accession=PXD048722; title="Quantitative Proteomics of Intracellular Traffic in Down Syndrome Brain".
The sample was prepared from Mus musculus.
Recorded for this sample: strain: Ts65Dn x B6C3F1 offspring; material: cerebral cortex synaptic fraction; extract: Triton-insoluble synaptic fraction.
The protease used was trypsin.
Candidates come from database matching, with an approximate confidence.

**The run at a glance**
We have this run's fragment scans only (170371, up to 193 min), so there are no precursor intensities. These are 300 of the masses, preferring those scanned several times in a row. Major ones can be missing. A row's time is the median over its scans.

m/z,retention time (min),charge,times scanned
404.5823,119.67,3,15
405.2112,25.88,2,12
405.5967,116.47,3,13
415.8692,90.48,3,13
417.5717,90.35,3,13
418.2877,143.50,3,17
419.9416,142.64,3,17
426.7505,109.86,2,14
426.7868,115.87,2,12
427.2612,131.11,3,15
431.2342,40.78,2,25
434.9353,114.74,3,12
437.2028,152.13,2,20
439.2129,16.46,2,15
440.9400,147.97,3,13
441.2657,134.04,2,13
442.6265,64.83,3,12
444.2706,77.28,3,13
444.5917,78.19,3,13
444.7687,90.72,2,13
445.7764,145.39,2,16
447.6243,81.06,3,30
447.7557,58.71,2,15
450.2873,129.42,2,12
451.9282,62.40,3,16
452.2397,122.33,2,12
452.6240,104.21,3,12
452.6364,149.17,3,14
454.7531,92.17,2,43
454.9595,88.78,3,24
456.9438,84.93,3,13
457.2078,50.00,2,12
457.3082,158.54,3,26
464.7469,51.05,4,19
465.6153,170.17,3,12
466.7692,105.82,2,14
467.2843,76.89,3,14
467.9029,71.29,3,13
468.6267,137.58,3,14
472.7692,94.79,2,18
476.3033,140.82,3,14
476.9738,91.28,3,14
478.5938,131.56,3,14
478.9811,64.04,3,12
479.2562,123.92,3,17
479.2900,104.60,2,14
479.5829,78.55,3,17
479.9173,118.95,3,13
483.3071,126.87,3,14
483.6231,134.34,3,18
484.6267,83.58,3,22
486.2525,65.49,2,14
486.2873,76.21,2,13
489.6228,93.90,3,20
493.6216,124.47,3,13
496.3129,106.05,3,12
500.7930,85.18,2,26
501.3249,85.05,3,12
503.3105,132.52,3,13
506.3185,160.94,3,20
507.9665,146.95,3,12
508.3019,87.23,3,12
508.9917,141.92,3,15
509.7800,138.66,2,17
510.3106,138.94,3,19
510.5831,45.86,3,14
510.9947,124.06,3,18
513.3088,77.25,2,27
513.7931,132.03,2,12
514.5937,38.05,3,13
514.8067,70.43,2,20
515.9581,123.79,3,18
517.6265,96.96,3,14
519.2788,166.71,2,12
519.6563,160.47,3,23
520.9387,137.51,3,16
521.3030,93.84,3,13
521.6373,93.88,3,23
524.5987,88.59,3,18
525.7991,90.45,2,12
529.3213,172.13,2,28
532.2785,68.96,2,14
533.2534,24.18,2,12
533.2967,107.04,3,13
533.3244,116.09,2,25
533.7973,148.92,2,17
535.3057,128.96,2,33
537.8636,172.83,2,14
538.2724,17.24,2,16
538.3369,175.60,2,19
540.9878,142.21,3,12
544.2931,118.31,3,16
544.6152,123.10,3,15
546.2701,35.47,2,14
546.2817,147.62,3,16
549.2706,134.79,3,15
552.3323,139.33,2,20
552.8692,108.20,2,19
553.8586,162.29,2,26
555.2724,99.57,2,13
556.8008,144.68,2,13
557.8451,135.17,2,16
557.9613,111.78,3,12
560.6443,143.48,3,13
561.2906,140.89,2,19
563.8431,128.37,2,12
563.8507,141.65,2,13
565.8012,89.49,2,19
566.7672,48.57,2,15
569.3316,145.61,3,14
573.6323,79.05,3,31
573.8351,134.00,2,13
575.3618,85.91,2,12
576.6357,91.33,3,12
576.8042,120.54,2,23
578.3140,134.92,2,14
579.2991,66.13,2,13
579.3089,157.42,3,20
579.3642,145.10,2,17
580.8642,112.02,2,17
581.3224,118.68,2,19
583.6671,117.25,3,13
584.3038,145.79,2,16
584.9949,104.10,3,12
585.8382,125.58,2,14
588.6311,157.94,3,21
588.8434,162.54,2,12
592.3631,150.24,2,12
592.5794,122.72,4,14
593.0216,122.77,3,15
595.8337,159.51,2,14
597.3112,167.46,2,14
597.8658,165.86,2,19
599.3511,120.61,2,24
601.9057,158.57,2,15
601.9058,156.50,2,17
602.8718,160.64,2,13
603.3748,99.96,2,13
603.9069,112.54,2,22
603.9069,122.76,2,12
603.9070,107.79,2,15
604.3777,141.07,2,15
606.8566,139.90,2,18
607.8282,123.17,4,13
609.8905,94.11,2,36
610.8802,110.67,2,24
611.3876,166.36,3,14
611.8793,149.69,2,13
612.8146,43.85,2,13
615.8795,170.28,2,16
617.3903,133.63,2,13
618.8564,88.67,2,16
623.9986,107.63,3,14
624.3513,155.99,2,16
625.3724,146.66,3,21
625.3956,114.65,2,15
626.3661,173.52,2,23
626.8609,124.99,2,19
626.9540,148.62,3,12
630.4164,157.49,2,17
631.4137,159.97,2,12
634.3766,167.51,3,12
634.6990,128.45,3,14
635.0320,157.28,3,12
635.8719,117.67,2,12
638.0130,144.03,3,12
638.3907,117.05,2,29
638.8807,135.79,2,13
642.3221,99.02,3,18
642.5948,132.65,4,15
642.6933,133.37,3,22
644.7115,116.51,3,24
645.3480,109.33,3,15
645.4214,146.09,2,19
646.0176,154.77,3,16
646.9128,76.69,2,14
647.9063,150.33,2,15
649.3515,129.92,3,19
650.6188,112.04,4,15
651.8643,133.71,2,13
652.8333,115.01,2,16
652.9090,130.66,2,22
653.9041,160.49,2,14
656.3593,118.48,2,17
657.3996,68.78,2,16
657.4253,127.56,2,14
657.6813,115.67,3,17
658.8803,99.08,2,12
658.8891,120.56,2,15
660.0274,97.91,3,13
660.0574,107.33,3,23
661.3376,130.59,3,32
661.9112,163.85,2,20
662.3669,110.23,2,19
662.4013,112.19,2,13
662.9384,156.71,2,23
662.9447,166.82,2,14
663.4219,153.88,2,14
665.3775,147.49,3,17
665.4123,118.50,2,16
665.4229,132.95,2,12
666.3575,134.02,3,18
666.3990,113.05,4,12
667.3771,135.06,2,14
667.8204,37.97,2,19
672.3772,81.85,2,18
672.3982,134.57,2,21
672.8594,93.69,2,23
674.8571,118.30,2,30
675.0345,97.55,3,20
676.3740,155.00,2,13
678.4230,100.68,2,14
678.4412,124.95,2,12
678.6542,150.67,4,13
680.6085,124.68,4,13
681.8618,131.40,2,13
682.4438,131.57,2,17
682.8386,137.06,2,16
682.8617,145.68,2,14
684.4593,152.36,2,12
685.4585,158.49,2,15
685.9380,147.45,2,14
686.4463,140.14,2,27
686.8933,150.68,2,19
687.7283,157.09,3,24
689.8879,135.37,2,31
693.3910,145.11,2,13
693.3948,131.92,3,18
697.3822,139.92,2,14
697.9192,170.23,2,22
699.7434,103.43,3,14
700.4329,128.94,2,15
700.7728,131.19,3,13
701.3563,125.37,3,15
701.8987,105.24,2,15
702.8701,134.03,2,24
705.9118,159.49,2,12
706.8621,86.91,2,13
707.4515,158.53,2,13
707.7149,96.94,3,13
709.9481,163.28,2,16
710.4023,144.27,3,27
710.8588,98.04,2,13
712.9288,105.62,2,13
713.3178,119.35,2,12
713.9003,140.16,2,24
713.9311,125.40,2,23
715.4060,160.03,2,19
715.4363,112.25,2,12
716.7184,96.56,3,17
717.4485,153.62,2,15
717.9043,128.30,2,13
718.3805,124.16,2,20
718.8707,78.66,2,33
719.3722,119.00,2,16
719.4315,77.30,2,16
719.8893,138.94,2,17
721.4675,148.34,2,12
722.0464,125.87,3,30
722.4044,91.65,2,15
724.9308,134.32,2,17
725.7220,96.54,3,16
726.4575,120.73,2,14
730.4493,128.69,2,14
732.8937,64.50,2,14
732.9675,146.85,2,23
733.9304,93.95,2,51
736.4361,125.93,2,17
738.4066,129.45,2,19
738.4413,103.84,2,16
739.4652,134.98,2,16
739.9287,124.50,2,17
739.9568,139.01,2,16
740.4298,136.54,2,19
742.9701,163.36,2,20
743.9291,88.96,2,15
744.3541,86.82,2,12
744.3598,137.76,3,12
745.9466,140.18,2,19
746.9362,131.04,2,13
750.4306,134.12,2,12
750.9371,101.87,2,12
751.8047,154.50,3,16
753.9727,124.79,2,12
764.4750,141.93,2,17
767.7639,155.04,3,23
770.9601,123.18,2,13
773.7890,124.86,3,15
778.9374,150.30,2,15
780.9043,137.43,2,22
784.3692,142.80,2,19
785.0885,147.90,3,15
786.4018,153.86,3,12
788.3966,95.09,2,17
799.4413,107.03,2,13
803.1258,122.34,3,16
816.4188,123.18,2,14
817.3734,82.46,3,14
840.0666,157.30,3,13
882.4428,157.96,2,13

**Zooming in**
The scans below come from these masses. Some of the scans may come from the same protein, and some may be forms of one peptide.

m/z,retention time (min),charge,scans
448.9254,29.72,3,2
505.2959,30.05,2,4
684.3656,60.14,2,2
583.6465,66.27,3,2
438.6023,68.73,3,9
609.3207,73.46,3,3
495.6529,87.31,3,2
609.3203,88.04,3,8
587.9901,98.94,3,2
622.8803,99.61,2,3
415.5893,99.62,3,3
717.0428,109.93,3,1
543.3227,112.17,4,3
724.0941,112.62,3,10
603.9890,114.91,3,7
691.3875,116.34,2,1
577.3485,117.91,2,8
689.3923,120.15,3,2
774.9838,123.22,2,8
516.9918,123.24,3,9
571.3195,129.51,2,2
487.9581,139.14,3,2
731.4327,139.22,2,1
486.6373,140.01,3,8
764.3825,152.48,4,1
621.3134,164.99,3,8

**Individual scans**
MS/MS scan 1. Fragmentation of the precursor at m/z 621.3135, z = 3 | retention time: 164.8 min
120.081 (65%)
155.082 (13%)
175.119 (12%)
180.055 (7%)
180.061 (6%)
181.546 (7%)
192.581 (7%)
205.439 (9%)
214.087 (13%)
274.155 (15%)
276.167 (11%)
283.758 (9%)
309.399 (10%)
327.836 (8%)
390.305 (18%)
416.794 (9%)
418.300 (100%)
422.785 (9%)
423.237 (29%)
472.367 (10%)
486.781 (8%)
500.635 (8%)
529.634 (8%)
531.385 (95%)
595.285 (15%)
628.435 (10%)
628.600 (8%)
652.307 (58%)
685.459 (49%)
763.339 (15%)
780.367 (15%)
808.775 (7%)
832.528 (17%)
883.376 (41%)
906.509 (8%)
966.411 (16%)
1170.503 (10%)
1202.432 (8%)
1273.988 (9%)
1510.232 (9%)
Peptide: [+304.2071]-IIPGFM[+15.9949]CQGGDFTR
Posterior probability: 99%
From: Peptidyl-prolyl cis-trans isomerase A (Ppia, P17742)
Marked peaks:
ion	m/z
b1	418.300
b2	531.385
Imm-F	120.081
y6	652.307
b4	685.459
y8	883.376
y3	423.237
a1	390.305
b5	832.528
y9-CH4SO	966.411
y7-NH3	763.339
y7	780.367
y5	595.285
int. PG	155.082
y1	175.119
y2	276.167
y11-CH4SO	1170.503
b3	628.435

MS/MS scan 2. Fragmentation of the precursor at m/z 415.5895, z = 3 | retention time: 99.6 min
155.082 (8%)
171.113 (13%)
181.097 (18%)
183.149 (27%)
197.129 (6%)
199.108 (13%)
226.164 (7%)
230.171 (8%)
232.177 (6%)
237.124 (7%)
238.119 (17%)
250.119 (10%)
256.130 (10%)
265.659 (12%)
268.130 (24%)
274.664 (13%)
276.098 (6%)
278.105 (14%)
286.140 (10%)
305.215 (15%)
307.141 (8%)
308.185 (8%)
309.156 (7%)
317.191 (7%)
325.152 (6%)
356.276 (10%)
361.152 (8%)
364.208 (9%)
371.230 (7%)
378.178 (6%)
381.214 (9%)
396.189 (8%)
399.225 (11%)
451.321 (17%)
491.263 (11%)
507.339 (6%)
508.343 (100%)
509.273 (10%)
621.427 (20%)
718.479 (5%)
Peptide: AGPTSLPLGK[+304.2071]
Posterior probability: 85%
From: Breast carcinoma-amplified sequence 1 homolog (Bcas1, Q80YN3)
Marked peaks:
ion	m/z
y2	508.343
int. PTS-H2O	268.130
y3	621.427
y1	451.321
int. GPT-H2O	238.119
tag ion	305.215
int. PTSL	399.225
int. GPT	256.130
b6-H2O	509.273
int. PTS	286.140
b5-H2O	396.189
b4-H2O	309.156
y1^2+	226.164
y4	718.479

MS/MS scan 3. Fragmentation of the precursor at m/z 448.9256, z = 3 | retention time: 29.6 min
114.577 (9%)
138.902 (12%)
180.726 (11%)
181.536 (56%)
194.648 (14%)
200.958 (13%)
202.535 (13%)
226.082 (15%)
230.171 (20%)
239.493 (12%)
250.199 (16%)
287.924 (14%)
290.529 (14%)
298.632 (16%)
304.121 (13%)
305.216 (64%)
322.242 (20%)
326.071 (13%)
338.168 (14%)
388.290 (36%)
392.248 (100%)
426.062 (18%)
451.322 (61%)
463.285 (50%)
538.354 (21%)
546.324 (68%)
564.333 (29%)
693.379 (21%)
Peptide: [+304.2071]-SATENSK[+304.2071]
Posterior probability: 99%
From: Breast carcinoma-amplified sequence 1 homolog (Bcas1, Q80YN3)
Marked peaks:
ion	m/z
b1	392.248
b3-H2O	546.324
tag ion	305.216
y1	451.322
b2	463.285
b3	564.333
b4	693.379
y2	538.354

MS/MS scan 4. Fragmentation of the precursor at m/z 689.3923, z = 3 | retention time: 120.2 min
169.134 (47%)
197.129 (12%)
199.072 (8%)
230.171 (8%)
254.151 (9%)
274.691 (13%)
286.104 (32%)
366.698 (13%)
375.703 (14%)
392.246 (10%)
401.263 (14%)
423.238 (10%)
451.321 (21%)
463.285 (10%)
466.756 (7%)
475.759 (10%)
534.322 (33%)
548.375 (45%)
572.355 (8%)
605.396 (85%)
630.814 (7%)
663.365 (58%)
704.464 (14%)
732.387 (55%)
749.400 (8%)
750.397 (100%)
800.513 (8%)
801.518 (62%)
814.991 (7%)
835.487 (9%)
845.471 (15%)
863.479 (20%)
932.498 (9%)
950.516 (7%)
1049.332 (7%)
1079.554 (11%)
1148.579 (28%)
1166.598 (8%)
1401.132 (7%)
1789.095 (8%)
Peptide: [+304.2071]-SAAESISESVPVGPK[+304.2071]
Posterior probability: 99%
From: Ubiquitin carboxyl-terminal hydrolase 5 (Usp5, P56399)
Marked peaks:
ion	m/z
b5	750.397
y3	605.396
y5	801.518
b4	663.365
b5-H2O	732.387
int. VP-CO	169.134
y2	548.375
b3	534.322
b9-H2O	1148.579
y1	451.321
b6	863.479
b6-H2O	845.471
y4	704.464
y5^2+	401.263
y2^2+	274.691
int. VP	197.129
b8	1079.554
b2	463.285
b1	392.246
a6	835.487
b7-H2O	932.498
int. PVG	254.151
b9	1166.598
b7	950.516

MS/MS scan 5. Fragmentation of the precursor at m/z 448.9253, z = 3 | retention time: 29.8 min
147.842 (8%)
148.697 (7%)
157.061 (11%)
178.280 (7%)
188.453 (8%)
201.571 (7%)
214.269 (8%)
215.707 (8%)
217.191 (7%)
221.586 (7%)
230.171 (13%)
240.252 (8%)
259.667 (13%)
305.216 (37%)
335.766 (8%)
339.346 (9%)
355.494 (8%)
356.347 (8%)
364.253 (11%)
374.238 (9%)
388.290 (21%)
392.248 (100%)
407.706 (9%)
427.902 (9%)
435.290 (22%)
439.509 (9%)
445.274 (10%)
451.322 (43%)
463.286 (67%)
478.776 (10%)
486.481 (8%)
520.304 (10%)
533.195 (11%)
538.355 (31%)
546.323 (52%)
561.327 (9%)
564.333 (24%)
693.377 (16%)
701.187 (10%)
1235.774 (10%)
The same precursor as scan 3 and at about the same time. Recurring here: that scan's b1, b2, b3, b4, y1 and y2.
Peptide: [+304.2071]-SATENSK[+304.2071]
Posterior probability: 99%
From: Breast carcinoma-amplified sequence 1 homolog (Bcas1, Q80YN3)
Marked peaks:
ion	m/z
b1	392.248
b2	463.286
b3-H2O	546.323
y1	451.322
tag ion	305.216
y2	538.355
b3	564.333
a2	435.290
b4	693.377
a1	364.253
b2-H2O	445.274

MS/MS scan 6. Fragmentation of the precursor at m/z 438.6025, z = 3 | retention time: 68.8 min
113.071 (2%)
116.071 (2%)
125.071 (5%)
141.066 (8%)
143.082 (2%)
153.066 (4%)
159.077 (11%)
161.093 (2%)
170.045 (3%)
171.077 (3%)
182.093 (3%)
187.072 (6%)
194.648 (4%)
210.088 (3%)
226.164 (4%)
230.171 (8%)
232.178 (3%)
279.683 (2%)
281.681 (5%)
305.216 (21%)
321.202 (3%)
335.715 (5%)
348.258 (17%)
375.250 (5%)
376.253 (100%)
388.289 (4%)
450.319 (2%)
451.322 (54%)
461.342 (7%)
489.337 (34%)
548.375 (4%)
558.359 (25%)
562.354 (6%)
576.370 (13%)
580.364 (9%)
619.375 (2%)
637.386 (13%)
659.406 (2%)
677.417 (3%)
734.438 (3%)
Peptide: [+304.2071]-ALSTGEK[+304.2071]
Posterior probability: 99%
From: Peptidyl-prolyl cis-trans isomerase A (Ppia, P17742)
Marked peaks:
ion	m/z
b1	376.253
y1	451.322
b2	489.337
b3-H2O	558.359
tag ion	305.216
a1	348.258
b3	576.370
y3	637.386
int. TG	159.077
y2	580.364
int. TG-H2O	141.066
a2	461.342
int. GE	187.072
y2-H2O	562.354
y2-H2O^2+	281.681
y1^2+	226.164
a3	548.375
b5	734.438
b4	677.417
b4-H2O	659.406
y3-H2O	619.375

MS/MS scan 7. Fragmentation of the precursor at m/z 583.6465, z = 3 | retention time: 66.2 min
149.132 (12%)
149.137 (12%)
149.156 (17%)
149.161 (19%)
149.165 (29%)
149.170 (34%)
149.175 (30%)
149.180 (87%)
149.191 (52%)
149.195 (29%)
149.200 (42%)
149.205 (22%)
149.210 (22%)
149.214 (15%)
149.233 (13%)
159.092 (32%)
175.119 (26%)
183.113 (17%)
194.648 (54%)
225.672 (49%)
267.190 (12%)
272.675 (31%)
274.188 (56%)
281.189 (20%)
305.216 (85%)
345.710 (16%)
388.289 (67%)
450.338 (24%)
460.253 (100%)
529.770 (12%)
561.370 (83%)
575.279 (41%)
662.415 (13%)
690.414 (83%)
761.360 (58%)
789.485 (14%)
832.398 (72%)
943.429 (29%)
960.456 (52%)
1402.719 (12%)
Peptide: K[+304.2071]QEVQAWDGEVR
Posterior probability: 95%
From: Ubiquitin carboxyl-terminal hydrolase 5 (Usp5, P56399)
Marked peaks:
ion	m/z
y4	460.253
tag ion	305.216
b3	690.414
b2	561.370
y7	832.398
y6	761.360
y2	274.188
y8	960.456
y5	575.279
Imm-W	159.092
b2-NH3^2+	272.675
y8-NH3	943.429
y1	175.119
b2^2+	281.189
b3^2+	345.710
b4	789.485
a3	662.415

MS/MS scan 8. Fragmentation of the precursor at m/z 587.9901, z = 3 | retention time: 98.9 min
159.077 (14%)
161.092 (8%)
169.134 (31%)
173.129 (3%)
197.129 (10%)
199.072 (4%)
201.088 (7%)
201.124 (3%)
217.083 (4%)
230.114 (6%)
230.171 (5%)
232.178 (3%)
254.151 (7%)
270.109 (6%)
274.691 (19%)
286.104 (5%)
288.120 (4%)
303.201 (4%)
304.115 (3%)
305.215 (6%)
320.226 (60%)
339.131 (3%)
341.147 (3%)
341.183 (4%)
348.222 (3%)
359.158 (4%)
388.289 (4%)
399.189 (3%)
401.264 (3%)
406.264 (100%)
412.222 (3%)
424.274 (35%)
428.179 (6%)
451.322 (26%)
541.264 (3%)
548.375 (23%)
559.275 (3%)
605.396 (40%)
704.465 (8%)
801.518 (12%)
Compared with scan 4, this peptide measures about 304.21 Da lighter. The peaks in common include that scan's y1, y2, y2^2+, y3, y4, y5 and y5^2+. Moved by the same mass: that scan's b2 to 159.077, b3 to 230.114, b4 to 359.158, b6 to 559.275.
Peptide: SAAESISESVPVGPK[+304.2071]
Posterior probability: 99%
From: Ubiquitin carboxyl-terminal hydrolase 5 (Usp5, P56399)
Marked peaks:
ion	m/z
y3	605.396
y1	451.322
y2	548.375
y2^2+	274.691
b2	159.077
y5	801.518
y4	704.465
int. PVG	254.151
b5-H2O	428.179
int. AES-H2O	270.109
b3	230.114
tag ion	305.215
int. SES-H2O	286.104
b4	359.158
y3^2+	303.201
int. AES	288.120
b6-H2O	541.264
y5^2+	401.264
int. SES	304.115
b6	559.275
b4-H2O	341.147

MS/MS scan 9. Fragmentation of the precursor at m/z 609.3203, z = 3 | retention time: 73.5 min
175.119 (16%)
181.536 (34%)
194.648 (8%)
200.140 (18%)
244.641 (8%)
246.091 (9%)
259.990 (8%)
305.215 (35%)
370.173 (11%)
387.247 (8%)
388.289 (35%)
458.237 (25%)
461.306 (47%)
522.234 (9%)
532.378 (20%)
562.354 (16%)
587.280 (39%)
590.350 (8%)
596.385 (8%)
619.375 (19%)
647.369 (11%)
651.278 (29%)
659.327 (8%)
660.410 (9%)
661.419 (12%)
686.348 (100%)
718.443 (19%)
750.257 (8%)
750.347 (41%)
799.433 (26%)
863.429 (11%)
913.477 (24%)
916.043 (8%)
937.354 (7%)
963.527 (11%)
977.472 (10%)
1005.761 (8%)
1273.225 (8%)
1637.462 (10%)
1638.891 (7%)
Peptide: VK[+304.2071]EGMNIVEAM[+15.9949]ER
Posterior probability: 99%
From: Peptidyl-prolyl cis-trans isomerase A (Ppia, P17742)
Marked peaks:
ion	m/z
y6-CH4SO	686.348
y6	750.347
y5-CH4SO	587.280
tag ion	305.215
y5	651.278
y7-CH4SO	799.433
y4-CH4SO	458.237
precursor^2+	913.477
b2	532.378
b4	718.443
int. K[+304.2071]EG	619.375
y1	175.119
b3	661.419
y7	863.429
b6	963.527
y8	977.472
y4	522.234

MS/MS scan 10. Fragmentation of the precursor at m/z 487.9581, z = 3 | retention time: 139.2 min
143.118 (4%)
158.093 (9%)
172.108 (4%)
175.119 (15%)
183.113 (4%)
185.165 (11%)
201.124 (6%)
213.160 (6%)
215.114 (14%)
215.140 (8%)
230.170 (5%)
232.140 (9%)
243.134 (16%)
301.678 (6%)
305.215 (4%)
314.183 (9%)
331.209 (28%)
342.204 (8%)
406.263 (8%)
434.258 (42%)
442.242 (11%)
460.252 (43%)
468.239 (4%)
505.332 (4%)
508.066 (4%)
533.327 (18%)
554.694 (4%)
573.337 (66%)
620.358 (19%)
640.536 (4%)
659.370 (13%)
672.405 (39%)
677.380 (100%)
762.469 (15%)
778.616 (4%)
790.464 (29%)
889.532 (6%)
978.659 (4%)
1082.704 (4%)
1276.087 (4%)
Peptide: [+304.2071]-EVSGIVLEVGR
Posterior probability: 99%
From: Quinone oxidoreductase-like protein 1 (Cryzl1, Q921W4)
Marked peaks:
ion	m/z
b4	677.380
y5	573.337
y4	460.252
b1	434.258
y6	672.405
b5	790.464
y3	331.209
b3	620.358
b2	533.327
int. LE	243.134
y1	175.119
a5	762.469
y2-NH3	215.114
b4-H2O	659.370
y4-H2O	442.242
int. IV-CO	185.165
y1-NH3	158.093
y3-NH3	314.183
y2	232.140
a1	406.263
int. LE-CO	215.140
int. VLE	342.204
int. IV	213.160
b6	889.532
tag ion	305.215
a2	505.332

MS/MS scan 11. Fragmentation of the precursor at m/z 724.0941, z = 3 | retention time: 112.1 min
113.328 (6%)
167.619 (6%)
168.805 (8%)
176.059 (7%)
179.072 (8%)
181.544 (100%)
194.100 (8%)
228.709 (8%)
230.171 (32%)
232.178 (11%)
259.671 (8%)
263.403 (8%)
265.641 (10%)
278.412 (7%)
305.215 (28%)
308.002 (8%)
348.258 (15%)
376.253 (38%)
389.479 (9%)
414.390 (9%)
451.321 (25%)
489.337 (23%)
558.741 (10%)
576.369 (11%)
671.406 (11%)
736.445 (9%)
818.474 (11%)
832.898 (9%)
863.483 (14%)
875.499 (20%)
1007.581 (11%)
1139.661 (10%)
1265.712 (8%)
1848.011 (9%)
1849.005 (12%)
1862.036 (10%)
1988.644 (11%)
Relative to scan 6, the neutral mass is about 856.47 Da heavier. Recurring here: scan 6's b1, b2, b3 and y1.
Peptide: [+304.2071]-ALSTGEK[+304.2071]GFGYK[+304.2071]
Posterior probability: 99%
From: Peptidyl-prolyl cis-trans isomerase A (Ppia, P17742)
Marked peaks:
ion	m/z
b1	376.253
tag ion	305.215
y1	451.321
b2	489.337
y5	875.499
a1	348.258
b6	863.483
y3	671.406
y4	818.474
b3	576.369

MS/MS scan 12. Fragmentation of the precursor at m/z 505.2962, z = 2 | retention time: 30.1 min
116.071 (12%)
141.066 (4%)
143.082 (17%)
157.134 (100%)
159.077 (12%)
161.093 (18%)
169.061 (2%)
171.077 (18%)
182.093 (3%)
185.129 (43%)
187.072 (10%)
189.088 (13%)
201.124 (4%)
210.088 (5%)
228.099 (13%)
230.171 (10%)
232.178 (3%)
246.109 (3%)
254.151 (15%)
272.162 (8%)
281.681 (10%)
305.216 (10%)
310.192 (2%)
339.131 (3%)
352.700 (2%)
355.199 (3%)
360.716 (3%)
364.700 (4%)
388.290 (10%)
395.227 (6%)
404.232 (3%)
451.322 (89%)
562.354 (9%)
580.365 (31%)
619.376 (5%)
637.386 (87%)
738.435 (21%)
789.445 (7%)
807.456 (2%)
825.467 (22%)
Relative to scan 6, the neutral mass is about 304.21 Da lighter. Shared peaks include that scan's y1, y2 and y3. Shifted by that mass: scan 6's b2 to 185.129, b3 to 272.162.
Peptide: ALSTGEK[+304.2071]
Posterior probability: 99%
From: Peptidyl-prolyl cis-trans isomerase A (Ppia, P17742)
Marked peaks:
ion	m/z
a2	157.134
y1	451.322
y3	637.386
b2	185.129
y2	580.365
y5	825.467
y4	738.435
int. ST-CO	161.093
int. ST-H2O	171.077
b3-H2O	254.151
int. ST	189.088
int. STG-H2O	228.099
int. TG	159.077
tag ion	305.216
int. GE	187.072
y2-H2O	562.354
b3	272.162
y3-H2O	619.376
int. TG-H2O	141.066
int. LS	201.124
y4-H2O^2+	360.716
b4-H2O	355.199
int. STG	246.109
y5-H2O^2+	404.232
y5-H2O	807.456
int. GE-H2O	169.061

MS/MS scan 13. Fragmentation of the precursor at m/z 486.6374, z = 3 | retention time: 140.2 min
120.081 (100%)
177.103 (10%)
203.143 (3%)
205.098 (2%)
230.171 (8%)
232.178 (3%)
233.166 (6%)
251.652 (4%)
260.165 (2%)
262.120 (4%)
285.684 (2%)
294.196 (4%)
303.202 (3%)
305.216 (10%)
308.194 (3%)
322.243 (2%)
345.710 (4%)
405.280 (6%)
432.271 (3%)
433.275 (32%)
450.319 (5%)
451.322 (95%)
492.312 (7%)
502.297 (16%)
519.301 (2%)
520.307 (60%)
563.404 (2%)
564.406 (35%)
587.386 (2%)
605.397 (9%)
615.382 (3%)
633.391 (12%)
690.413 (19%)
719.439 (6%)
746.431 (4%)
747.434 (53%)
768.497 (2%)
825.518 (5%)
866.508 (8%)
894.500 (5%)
Peptide: [+304.2071]-QSLGGFLK[+304.2071]
Posterior probability: 99%
From: Breast carcinoma-amplified sequence 1 homolog (Bcas1, Q80YN3)
Marked peaks:
ion	m/z
Imm-F	120.081
y1	451.322
b2	520.307
b5	747.434
y2	564.406
b1	433.275
b4	690.413
b2-H2O	502.297
b3	633.391
int. GF-CO	177.103
tag ion	305.216
a3	605.397
a6	866.508
a2	492.312
a5	719.439
a1	405.280
b6	894.500
y5	825.518
int. GGF	262.120
b3-H2O	615.382
y4	768.497
int. GF	205.098

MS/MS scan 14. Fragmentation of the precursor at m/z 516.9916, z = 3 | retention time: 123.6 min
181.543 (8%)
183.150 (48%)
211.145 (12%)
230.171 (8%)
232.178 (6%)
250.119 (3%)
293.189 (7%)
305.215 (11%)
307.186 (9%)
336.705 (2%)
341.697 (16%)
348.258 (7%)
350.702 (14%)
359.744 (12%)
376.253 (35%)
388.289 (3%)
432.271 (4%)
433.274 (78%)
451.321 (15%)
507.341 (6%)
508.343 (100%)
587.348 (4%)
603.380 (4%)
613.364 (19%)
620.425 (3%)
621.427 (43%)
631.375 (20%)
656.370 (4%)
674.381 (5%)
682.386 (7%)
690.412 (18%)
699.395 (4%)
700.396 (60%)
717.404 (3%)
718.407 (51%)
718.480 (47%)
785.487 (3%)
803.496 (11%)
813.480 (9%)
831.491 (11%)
Relative to scan 2, this peptide measures about 304.21 Da heavier. The peaks in common include that scan's y1, y2, y3 and y4.
Peptide: [+304.2071]-AGPTSLPLGK[+304.2071]
Posterior probability: 99%
From: Breast carcinoma-amplified sequence 1 homolog (Bcas1, Q80YN3)
Marked peaks:
ion	m/z
y2	508.343
b2	433.274
b5-H2O	700.396
b5	718.407
int. LP-CO	183.150
y4	718.480
y3	621.427
b1	376.253
b4	631.375
b4-H2O	613.364
a5	690.412
y1	451.321
int. LP	211.145
y4^2+	359.744
a6	803.496
tag ion	305.215
b6	831.491
b6-H2O	813.480
a1	348.258
a4	603.380

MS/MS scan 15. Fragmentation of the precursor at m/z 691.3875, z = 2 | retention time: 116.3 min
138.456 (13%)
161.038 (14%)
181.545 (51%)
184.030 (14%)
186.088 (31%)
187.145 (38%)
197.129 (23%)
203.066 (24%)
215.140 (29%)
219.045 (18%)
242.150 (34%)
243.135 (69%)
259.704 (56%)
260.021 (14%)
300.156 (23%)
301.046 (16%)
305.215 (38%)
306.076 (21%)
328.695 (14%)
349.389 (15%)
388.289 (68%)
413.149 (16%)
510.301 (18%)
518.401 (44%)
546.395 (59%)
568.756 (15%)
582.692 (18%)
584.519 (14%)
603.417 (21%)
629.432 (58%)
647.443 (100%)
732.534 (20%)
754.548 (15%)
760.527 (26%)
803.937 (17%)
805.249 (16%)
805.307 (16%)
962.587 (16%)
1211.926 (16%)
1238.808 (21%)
Peptide: K[+304.2071]ITISDCGQL
Posterior probability: 65%
From: Peptidyl-prolyl cis-trans isomerase A (Ppia, P17742), if the peptide is right
Marked peaks:
ion	m/z
b3	647.443
y2-NH3	243.135
b2	546.395
b3-H2O	629.432
a2	518.401
tag ion	305.215
y2-H2O	242.150
b4	760.527
y3-NH3	300.156
int. SDC	306.076
a4	732.534
b6	962.587

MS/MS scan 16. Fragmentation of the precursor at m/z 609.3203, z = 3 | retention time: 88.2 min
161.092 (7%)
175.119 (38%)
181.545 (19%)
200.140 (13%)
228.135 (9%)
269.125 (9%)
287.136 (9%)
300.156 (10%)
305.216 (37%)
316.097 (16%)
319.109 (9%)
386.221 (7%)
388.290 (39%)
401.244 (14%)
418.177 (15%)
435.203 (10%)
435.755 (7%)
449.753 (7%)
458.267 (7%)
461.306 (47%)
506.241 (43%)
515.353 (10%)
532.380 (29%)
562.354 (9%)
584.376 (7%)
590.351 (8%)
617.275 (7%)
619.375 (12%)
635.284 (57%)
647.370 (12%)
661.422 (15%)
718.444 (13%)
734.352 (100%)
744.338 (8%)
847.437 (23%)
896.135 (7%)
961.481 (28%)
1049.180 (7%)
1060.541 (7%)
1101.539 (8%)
Same precursor as scan 9, but 15 min later. A modification may sit on another residue here, which would move the fragments between the two sites. Shared peaks include scan 9's b2, b3, b4 and y1.
Peptide: VK[+304.2071]EGM[+15.9949]NIVEAMER
Posterior probability: 99%
From: Peptidyl-prolyl cis-trans isomerase A (Ppia, P17742)
Marked peaks:
ion	m/z
y6	734.352
y5	635.284
y4	506.241
y1	175.119
tag ion	305.216
b2	532.380
y8	961.481
y7	847.437
b3	661.422
y3-NH3	418.177
int. NI-CO	200.140
b4	718.444
int. K[+304.2071]EG	619.375
b2-NH3	515.353
y3	435.203
int. VEA	300.156
y2-NH3	287.136
int. GM[+15.9949]N	319.109
int. K[+304.2071]E	562.354
int. NI	228.135
y10-CH4SO	1101.539
y5-H2O	617.275

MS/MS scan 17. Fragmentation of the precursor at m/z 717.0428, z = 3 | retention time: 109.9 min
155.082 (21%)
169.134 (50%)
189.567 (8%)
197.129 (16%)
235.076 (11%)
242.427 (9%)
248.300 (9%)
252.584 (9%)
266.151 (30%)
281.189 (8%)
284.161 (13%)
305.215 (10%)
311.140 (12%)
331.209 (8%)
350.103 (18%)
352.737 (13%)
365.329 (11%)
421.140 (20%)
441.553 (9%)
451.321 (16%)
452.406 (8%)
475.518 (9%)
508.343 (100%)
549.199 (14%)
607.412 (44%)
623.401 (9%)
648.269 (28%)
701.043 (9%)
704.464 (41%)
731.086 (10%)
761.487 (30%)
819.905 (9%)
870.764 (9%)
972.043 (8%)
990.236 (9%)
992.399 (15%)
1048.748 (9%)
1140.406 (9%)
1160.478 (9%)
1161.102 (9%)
Peptide: M[+15.9949]SDAQVQTDPVSIGPVGK[+304.2071]
Posterior probability: 99%
From: Breast carcinoma-amplified sequence 1 homolog (Bcas1, Q80YN3)
Marked peaks:
ion	m/z
y2	508.343
int. PV-CO	169.134
y3	607.412
y4	704.464
int. PVS-H2O	266.151
y5	761.487
b6	648.269
int. GP	155.082
b4	421.140
b3	350.103
int. PV	197.129
y1	451.321
b9	992.399
b5	549.199
y4^2+	352.737
int. PVS	284.161
b2	235.076
tag ion	305.215

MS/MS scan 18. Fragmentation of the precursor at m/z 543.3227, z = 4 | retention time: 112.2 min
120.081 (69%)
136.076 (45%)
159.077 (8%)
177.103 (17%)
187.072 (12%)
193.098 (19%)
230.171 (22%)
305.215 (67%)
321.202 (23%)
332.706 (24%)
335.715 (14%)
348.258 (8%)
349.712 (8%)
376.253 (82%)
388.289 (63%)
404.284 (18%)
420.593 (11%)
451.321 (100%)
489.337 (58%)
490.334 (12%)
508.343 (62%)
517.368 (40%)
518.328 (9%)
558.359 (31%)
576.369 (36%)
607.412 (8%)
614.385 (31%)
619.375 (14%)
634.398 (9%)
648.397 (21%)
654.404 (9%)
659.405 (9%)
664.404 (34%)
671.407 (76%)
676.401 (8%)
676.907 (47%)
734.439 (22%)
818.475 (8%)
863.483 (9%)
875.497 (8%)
Same neutral mass as scan 11, in a different charge state and at about the same time. The peaks in common include that scan's b1, b2, b3, b6, y1, y3, y4 and y5.
Peptide: [+304.2071]-ALSTGEK[+304.2071]GFGYK[+304.2071]
Posterior probability: 99%
From: Peptidyl-prolyl cis-trans isomerase A (Ppia, P17742)
Marked peaks:
ion	m/z
y1	451.321
b1	376.253
y3	671.407
Imm-F	120.081
tag ion	305.215
b2	489.337
b8^2+	676.907
Imm-Y	136.076
b3	576.369
b3-H2O	558.359
y2	614.385
b5	734.439
b7^2+	648.397
int. GEK[+304.2071]	619.375
int. GE	187.072
int. K[+304.2071]G	490.334
b4-H2O	659.405
b6	863.483
y6^2+	654.404
y5	875.497
y4	818.475
int. TG	159.077
a1	348.258
int. GEK[+304.2071]G	676.401

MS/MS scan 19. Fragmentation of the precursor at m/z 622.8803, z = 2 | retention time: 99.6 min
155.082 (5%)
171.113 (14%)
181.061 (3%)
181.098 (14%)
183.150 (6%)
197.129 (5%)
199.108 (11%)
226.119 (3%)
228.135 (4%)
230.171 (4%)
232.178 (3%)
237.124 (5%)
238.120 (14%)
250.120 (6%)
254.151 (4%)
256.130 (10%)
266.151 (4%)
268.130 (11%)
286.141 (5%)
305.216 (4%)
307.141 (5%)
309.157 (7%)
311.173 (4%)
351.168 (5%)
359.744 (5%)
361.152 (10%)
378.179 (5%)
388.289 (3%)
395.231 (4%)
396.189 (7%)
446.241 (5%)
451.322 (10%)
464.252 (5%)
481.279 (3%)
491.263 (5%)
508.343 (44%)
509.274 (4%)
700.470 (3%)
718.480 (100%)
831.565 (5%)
The same neutral mass as scan 2, in a different charge state and at about the same time. Recurring here: scan 2's y1, y2 and y4.
Peptide: AGPTSLPLGK[+304.2071]
Posterior probability: 99%
From: Breast carcinoma-amplified sequence 1 homolog (Bcas1, Q80YN3)
Marked peaks:
ion	m/z
y4	718.480
y2	508.343
int. LG	171.113
int. GPT-H2O	238.120
int. PT-H2O	181.098
int. PT	199.108
int. PTS-H2O	268.130
int. GPT	256.130
y1	451.322
b5-H2O	396.189
b4-H2O	309.157
y5	831.565
int. GP	155.082
int. PTS	286.141
b6-H2O	509.274
tag ion	305.216
b3	226.119
y4-H2O	700.470

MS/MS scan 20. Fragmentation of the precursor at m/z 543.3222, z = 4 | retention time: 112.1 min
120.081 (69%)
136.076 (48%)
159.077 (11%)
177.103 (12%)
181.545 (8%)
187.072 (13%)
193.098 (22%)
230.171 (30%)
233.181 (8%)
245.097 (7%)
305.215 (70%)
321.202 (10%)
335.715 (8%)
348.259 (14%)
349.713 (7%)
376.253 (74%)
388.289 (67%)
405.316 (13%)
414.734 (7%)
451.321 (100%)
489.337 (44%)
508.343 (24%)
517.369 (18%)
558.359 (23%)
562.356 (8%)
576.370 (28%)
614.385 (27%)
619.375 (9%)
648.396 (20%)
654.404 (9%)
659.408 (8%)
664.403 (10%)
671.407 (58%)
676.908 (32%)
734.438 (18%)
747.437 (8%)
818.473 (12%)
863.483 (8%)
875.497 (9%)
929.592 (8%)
Same neutral mass as scan 11, in a different charge state and at about the same time. Shared peaks include scan 11's b1, b2, b3, b6, y1, y3, y4 and y5.
Peptide: [+304.2071]-ALSTGEK[+304.2071]GFGYK[+304.2071]
Posterior probability: 99%
From: Peptidyl-prolyl cis-trans isomerase A (Ppia, P17742)
Marked peaks:
ion	m/z
y1	451.321
b1	376.253
tag ion	305.215
Imm-F	120.081
y3	671.407
Imm-Y	136.076
b2	489.337
b8^2+	676.908
b3	576.370
y2	614.385
b3-H2O	558.359
b7^2+	648.396
b5	734.438
a1	348.259
int. GE	187.072
y4	818.473
int. TG	159.077
y6^2+	654.404
int. GEK[+304.2071]	619.375
y5	875.497
b4-H2O	659.408
b6	863.483
y8^2+	747.437
int. EK[+304.2071]	562.356

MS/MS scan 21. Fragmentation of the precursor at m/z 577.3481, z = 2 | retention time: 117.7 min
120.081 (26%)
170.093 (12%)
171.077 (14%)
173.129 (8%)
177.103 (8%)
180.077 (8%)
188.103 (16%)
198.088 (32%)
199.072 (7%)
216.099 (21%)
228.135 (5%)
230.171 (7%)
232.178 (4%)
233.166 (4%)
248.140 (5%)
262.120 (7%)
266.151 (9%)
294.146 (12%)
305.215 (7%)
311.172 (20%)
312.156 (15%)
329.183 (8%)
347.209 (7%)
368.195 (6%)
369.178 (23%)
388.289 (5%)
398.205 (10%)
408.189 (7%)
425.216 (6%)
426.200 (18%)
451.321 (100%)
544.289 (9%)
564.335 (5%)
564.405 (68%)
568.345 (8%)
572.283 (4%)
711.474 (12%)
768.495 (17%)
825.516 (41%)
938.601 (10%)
Against scan 13, this peptide measures about 304.21 Da lighter. The peaks in common include that scan's y1, y2, y4 and y5. Moved by the same mass: that scan's b2 to 216.099, b3 to 329.183.
Peptide: QSLGGFLK[+304.2071]
Posterior probability: 99%
From: Breast carcinoma-amplified sequence 1 homolog (Bcas1, Q80YN3)
Marked peaks:
ion	m/z
y1	451.321
y2	564.405
y5	825.516
b2-H2O	198.088
Imm-F	120.081
b4-NH3	369.178
b2	216.099
b3-H2O	311.172
b5-NH3	426.200
y4	768.495
a2	188.103
b3-NH3	312.156
y3	711.474
y6	938.601
b3	329.183
precursor-H2O^2+	568.345
int. GGF	262.120
b2-NH3	199.072
tag ion	305.215
b5-H2O	425.216
b4-H2O	368.195
int. LGG	228.135
b6-H2O	572.283

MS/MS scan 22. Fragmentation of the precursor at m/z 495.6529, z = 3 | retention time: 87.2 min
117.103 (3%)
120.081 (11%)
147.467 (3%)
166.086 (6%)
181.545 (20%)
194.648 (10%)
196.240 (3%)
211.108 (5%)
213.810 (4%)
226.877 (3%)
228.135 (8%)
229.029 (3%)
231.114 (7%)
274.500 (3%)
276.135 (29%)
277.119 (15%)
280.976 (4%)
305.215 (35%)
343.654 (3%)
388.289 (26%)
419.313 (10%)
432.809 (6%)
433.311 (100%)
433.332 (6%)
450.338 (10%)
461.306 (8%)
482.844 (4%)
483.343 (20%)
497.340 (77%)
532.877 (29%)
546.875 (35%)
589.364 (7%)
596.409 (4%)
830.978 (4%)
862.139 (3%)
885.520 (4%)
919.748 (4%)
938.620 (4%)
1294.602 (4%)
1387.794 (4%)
Peptide: [+304.2071]-KK[+304.2071]QVVQF
Posterior probability: 65%
Also possible: K[+304.2071]K[+304.2071]QVVQF, probability 15%
From: Quinone oxidoreductase-like protein 1 (Cryzl1, Q921W4), if the peptide is right
Marked peaks (best match):
ion	m/z
b1	433.311
b3^2+	497.340
tag ion	305.215
b4^2+	546.875
y2-H2O	276.135
y2-NH3	277.119
Imm-F	120.081
int. QV	228.135
y1	166.086
b5^2+	596.409

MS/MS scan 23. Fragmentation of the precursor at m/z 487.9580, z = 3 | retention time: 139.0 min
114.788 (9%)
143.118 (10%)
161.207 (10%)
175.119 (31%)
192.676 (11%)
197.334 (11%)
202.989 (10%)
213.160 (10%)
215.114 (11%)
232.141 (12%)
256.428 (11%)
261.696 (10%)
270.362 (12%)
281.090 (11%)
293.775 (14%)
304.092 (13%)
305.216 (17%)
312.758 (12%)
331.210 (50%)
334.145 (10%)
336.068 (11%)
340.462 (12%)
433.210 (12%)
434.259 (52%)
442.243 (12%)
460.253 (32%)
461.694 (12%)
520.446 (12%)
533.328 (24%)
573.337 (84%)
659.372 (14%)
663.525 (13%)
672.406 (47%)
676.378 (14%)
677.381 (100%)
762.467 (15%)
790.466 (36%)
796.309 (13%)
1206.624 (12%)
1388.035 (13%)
Same precursor as scan 10 and at about the same time. Recurring here: that scan's b4, b5, y1, y2, y3, y4, y5 and y6.
Peptide: [+304.2071]-EVSGIVLEVGR
Posterior probability: 99%
From: Quinone oxidoreductase-like protein 1 (Cryzl1, Q921W4)
Marked peaks:
ion	m/z
b4	677.381
y5	573.337
b1	434.259
y3	331.210
y6	672.406
b5	790.466
y4	460.253
y1	175.119
b2	533.328
tag ion	305.216
a5	762.467
b4-H2O	659.372
y4-H2O	442.243
y2	232.141
y2-NH3	215.114
int. IV	213.160

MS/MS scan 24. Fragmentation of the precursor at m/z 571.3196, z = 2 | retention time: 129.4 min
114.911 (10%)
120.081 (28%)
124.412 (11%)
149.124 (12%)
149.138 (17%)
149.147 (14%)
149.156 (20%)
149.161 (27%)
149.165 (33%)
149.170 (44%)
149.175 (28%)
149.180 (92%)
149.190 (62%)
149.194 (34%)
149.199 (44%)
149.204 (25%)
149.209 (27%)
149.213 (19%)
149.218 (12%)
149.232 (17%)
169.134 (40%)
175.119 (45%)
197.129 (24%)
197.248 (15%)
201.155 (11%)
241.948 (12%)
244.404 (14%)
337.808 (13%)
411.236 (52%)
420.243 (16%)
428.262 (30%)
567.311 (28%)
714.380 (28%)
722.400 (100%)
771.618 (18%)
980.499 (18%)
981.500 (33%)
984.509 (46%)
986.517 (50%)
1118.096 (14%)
Peptide: [+304.2071]-DFFPVGR
Posterior probability: 75%
From: Quinone oxidoreductase-like protein 1 (Cryzl1, Q921W4), if the peptide is right
Marked peaks:
ion	m/z
y6	722.400
y4-NH3	411.236
y1	175.119
y4	428.262
Imm-F	120.081
b3	714.380
b2	567.311
b1	420.243

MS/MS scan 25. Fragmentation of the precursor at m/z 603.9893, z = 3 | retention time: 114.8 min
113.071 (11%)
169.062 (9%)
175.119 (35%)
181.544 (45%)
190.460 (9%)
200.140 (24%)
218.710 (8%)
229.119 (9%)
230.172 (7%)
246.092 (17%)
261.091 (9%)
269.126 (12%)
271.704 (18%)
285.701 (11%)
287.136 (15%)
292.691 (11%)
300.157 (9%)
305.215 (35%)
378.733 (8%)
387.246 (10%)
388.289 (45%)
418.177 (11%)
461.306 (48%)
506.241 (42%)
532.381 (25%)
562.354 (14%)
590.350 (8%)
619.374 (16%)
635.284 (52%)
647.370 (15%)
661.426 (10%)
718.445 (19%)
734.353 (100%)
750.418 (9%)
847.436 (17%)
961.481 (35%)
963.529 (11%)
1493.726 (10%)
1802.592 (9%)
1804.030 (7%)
Compared with scan 9, this peptide measures about 15.99 Da lighter. The peaks in common include that scan's b2, b3, b4, b6 and y1. Moved by the same mass: that scan's y4 to 506.241, y5 to 635.284, y6 to 734.353, y7 to 847.436, y8 to 961.481.
Peptide: VK[+304.2071]EGMNIVEAMER
Posterior probability: 99%
From: Peptidyl-prolyl cis-trans isomerase A (Ppia, P17742)
Marked peaks:
ion	m/z
y6	734.353
y5	635.284
y4	506.241
y8	961.481
tag ion	305.215
y1	175.119
b2	532.381
b4	718.445
int. MN	246.092
y7	847.436
int. K[+304.2071]EG	619.374
y2-NH3	287.136
int. K[+304.2071]E	562.354
y3-NH3	418.177
b6	963.529
b3	661.426
int. VEA	300.157
int. VE	229.119
int. K[+304.2071]EGM	750.418
int. ME	261.091

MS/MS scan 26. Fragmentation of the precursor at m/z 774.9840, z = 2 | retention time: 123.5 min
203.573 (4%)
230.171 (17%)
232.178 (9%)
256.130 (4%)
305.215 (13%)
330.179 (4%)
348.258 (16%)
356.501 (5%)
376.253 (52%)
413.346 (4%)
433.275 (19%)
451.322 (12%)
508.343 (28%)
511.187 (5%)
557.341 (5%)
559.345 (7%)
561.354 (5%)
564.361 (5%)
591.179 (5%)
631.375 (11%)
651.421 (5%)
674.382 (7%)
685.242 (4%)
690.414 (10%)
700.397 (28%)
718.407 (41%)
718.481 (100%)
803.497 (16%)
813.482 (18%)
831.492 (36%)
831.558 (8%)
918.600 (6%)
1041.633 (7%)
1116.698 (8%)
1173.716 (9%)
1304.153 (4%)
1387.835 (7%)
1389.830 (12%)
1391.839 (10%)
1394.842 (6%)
The same neutral mass as scan 14, in a different charge state and at about the same time. The peaks in common include that scan's b1, b2, b4, b5, b6, y1, y2 and y4.
Peptide: [+304.2071]-AGPTSLPLGK[+304.2071]
Posterior probability: 99%
From: Breast carcinoma-amplified sequence 1 homolog (Bcas1, Q80YN3)
Marked peaks:
ion	m/z
y4	718.481
b1	376.253
b5	718.407
b6	831.492
y2	508.343
b5-H2O	700.397
b2	433.275
b6-H2O	813.482
a6	803.497
a1	348.258
tag ion	305.215
y1	451.322
b4	631.375
a5	690.414
y9	1173.716
y8	1116.698
y5	831.558
b8	1041.633
y6	918.600
int. GPT	256.130

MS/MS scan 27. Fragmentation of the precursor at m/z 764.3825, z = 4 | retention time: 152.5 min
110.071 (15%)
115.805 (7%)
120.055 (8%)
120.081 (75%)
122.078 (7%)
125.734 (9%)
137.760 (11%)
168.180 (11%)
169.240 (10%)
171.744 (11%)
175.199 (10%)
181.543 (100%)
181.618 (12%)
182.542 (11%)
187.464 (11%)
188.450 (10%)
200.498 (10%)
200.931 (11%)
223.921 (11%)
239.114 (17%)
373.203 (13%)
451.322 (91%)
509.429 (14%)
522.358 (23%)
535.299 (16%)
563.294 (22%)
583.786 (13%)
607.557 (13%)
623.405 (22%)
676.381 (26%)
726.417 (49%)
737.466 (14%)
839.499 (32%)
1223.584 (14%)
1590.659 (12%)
Peptide: HTGPGILSM[+15.9949]ANAGPNTNGSQFFICTAK[+304.2071]
Posterior probability: 90%
From: Peptidyl-prolyl cis-trans isomerase A (Ppia, P17742)
Marked peaks:
ion	m/z
y1	451.322
Imm-F	120.081
y4	726.417
y5	839.499
b7	676.381
y2	522.358
b6	563.294
y3	623.405
b2	239.114
a6	535.299
Imm-H	110.071
b13	1223.584
b12^2+	583.786
b8-H2O^2+	373.203

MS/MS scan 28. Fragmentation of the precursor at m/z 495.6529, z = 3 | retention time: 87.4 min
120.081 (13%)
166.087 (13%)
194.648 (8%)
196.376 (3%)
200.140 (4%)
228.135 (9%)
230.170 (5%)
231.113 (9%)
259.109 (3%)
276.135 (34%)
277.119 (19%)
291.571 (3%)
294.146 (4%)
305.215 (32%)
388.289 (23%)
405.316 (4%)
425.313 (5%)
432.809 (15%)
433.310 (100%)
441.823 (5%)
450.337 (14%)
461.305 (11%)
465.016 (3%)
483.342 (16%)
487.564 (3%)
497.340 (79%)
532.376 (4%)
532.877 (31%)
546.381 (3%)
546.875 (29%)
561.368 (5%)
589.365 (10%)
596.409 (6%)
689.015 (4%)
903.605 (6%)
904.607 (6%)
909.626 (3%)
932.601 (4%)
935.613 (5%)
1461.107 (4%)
Peptide: [+304.2071]-KK[+304.2071]QVVQF
Posterior probability: 70%
Also possible: K[+304.2071]K[+304.2071]QVVQF, probability 10%
From: Quinone oxidoreductase-like protein 1 (Cryzl1, Q921W4), if the peptide is right
Marked peaks (best match):
ion	m/z
b1	433.310
b3^2+	497.340
y2-H2O	276.135
tag ion	305.215
b4^2+	546.875
y2-NH3	277.119
Imm-F	120.081
y1	166.087
int. QV	228.135
b5^2+	596.409
int. K[+304.2071]Q	561.368
int. QV-CO	200.140
a1	405.316
y2	294.146

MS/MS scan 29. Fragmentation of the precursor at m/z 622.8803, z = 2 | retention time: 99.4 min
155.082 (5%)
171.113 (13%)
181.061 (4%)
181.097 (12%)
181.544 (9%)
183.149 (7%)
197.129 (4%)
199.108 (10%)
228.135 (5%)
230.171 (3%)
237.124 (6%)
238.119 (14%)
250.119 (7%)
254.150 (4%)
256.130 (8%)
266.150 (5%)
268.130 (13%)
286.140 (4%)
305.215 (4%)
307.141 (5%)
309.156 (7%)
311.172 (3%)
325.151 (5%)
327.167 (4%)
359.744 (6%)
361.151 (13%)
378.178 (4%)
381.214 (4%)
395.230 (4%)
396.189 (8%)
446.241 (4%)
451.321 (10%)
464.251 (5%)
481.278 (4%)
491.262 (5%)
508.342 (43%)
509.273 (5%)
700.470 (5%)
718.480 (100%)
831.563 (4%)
Same precursor as scan 19 and at about the same time. Shared peaks include scan 19's y1, y2, y4 and y5.
Peptide: AGPTSLPLGK[+304.2071]
Posterior probability: 99%
From: Breast carcinoma-amplified sequence 1 homolog (Bcas1, Q80YN3)
Marked peaks:
ion	m/z
y4	718.480
y2	508.342
int. GPT-H2O	238.119
int. LG	171.113
int. PTS-H2O	268.130
int. PT-H2O	181.097
y1	451.321
int. PT	199.108
int. GPT	256.130
b5-H2O	396.189
b4-H2O	309.156
int. GP	155.082
b6-H2O	509.273
y4-H2O	700.470
tag ion	305.215
b4	327.167
int. PTS	286.140
y5	831.563

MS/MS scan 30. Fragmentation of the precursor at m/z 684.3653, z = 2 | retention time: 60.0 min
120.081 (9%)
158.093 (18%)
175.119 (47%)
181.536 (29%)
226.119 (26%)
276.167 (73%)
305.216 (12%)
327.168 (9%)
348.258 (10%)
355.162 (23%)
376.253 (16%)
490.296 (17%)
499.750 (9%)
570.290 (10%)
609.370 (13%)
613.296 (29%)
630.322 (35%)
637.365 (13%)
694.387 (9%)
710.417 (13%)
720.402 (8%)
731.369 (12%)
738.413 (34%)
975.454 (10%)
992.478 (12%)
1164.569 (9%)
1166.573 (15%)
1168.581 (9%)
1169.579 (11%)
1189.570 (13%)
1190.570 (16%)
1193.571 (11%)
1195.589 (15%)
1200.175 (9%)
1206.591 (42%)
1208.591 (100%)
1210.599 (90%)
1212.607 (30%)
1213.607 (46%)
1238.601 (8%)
Peptide: [+304.2071]-ANFTPQETR
Posterior probability: 99%
From: Breast carcinoma-amplified sequence 1 homolog (Bcas1, Q80YN3)
Marked peaks:
ion	m/z
y2	276.167
y1	175.119
y5	630.322
b4	738.413
y5-NH3	613.296
int. PQE	355.162
y1-NH3	158.093
b2	490.296
b1	376.253
b3	637.365
a3	609.370
a4	710.417
y8	992.478
y6	731.369
tag ion	305.216
a1	348.258
y8-NH3	975.454
int. TPQ	327.168
Imm-F	120.081
b4-H2O	720.402

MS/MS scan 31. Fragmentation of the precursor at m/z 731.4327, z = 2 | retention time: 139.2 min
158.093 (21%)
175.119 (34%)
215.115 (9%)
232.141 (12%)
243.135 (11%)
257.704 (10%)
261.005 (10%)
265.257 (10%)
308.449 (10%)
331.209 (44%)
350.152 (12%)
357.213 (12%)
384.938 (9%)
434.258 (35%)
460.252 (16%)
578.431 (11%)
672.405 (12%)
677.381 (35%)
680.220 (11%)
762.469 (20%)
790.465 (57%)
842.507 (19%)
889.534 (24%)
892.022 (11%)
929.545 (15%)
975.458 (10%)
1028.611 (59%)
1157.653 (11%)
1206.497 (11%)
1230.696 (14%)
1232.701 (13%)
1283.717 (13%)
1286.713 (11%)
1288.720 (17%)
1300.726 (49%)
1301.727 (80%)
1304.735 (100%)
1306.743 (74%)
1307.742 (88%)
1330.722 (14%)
Same neutral mass as scan 23, in a different charge state and at about the same time. Recurring here: scan 23's b1, b4, b5, y1, y2, y3, y4 and y6.
Peptide: [+304.2071]-EVSGIVLEVGR
Posterior probability: 99%
From: Quinone oxidoreductase-like protein 1 (Cryzl1, Q921W4)
Marked peaks:
ion	m/z
y10	1028.611
b5	790.465
y3	331.209
b1	434.258
b4	677.381
y1	175.119
b6	889.534
y1-NH3	158.093
a5	762.469
y8	842.507
y4	460.252
y9	929.545
int. VSGI	357.213
y2	232.141
y6	672.405
y2-NH3	215.115

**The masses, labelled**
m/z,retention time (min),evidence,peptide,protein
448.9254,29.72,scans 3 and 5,[+304.2071]-SATENSK[+304.2071],Bcas1
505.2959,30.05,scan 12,ALSTGEK[+304.2071],Ppia
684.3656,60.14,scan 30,[+304.2071]-ANFTPQETR,Bcas1
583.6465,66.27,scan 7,K[+304.2071]QEVQAWDGEVR,Usp5
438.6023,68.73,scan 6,[+304.2071]-ALSTGEK[+304.2071],Ppia
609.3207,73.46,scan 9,VK[+304.2071]EGMNIVEAM[+15.9949]ER,Ppia
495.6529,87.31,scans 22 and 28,[+304.2071]-KK[+304.2071]QVVQF (uncertain),"Cryzl1, if the peptide is right"
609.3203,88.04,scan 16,VK[+304.2071]EGM[+15.9949]NIVEAMER,Ppia
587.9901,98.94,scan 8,SAAESISESVPVGPK[+304.2071],Usp5
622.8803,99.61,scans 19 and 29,AGPTSLPLGK[+304.2071],Bcas1
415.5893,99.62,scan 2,AGPTSLPLGK[+304.2071],Bcas1
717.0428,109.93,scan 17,M[+15.9949]SDAQVQTDPVSIGPVGK[+304.2071],Bcas1
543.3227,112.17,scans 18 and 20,[+304.2071]-ALSTGEK[+304.2071]GFGYK[+304.2071],Ppia
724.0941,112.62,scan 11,[+304.2071]-ALSTGEK[+304.2071]GFGYK[+304.2071],Ppia
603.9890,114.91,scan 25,VK[+304.2071]EGMNIVEAMER,Ppia
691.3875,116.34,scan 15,K[+304.2071]ITISDCGQL (uncertain),"Ppia, if the peptide is right"
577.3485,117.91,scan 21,QSLGGFLK[+304.2071],Bcas1
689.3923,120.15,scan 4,[+304.2071]-SAAESISESVPVGPK[+304.2071],Usp5
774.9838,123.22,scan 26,[+304.2071]-AGPTSLPLGK[+304.2071],Bcas1
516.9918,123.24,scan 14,[+304.2071]-AGPTSLPLGK[+304.2071],Bcas1
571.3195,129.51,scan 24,[+304.2071]-DFFPVGR (uncertain),"Cryzl1, if the peptide is right"
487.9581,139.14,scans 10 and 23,[+304.2071]-EVSGIVLEVGR,Cryzl1
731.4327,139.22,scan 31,[+304.2071]-EVSGIVLEVGR,Cryzl1
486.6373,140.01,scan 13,[+304.2071]-QSLGGFLK[+304.2071],Bcas1
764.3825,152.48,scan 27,HTGPGILSM[+15.9949]ANAGPNTNGSQFFICTAK[+304.2071],Ppia
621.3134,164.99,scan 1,[+304.2071]-IIPGFM[+15.9949]CQGGDFTR,Ppia

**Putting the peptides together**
- Scans 1, 6, 9, 11, 12, 16, 18, 20, 25 and 27: 5 peptides of Peptidyl-prolyl cis-trans isomerase A (Ppia, P17742). These scans cover residues 38-49, 56-69, 92-118 and 132-144 of its 164 residues. Scan 15 may belong here too.
- Scans 2, 3, 5, 13, 14, 17, 19, 21, 26, 29 and 30: 5 peptides of Breast carcinoma-amplified sequence 1 homolog (Bcas1, Q80YN3). These scans cover residues 372-380, 410-419, 554-560, 600-607 and 614-631 of its 633 residues.
- Scans 4, 7 and 8: 2 peptides of Ubiquitin carboxyl-terminal hydrolase 5 (Usp5, P56399). These scans cover residues 163-174 and 779-793 of its 858 residues.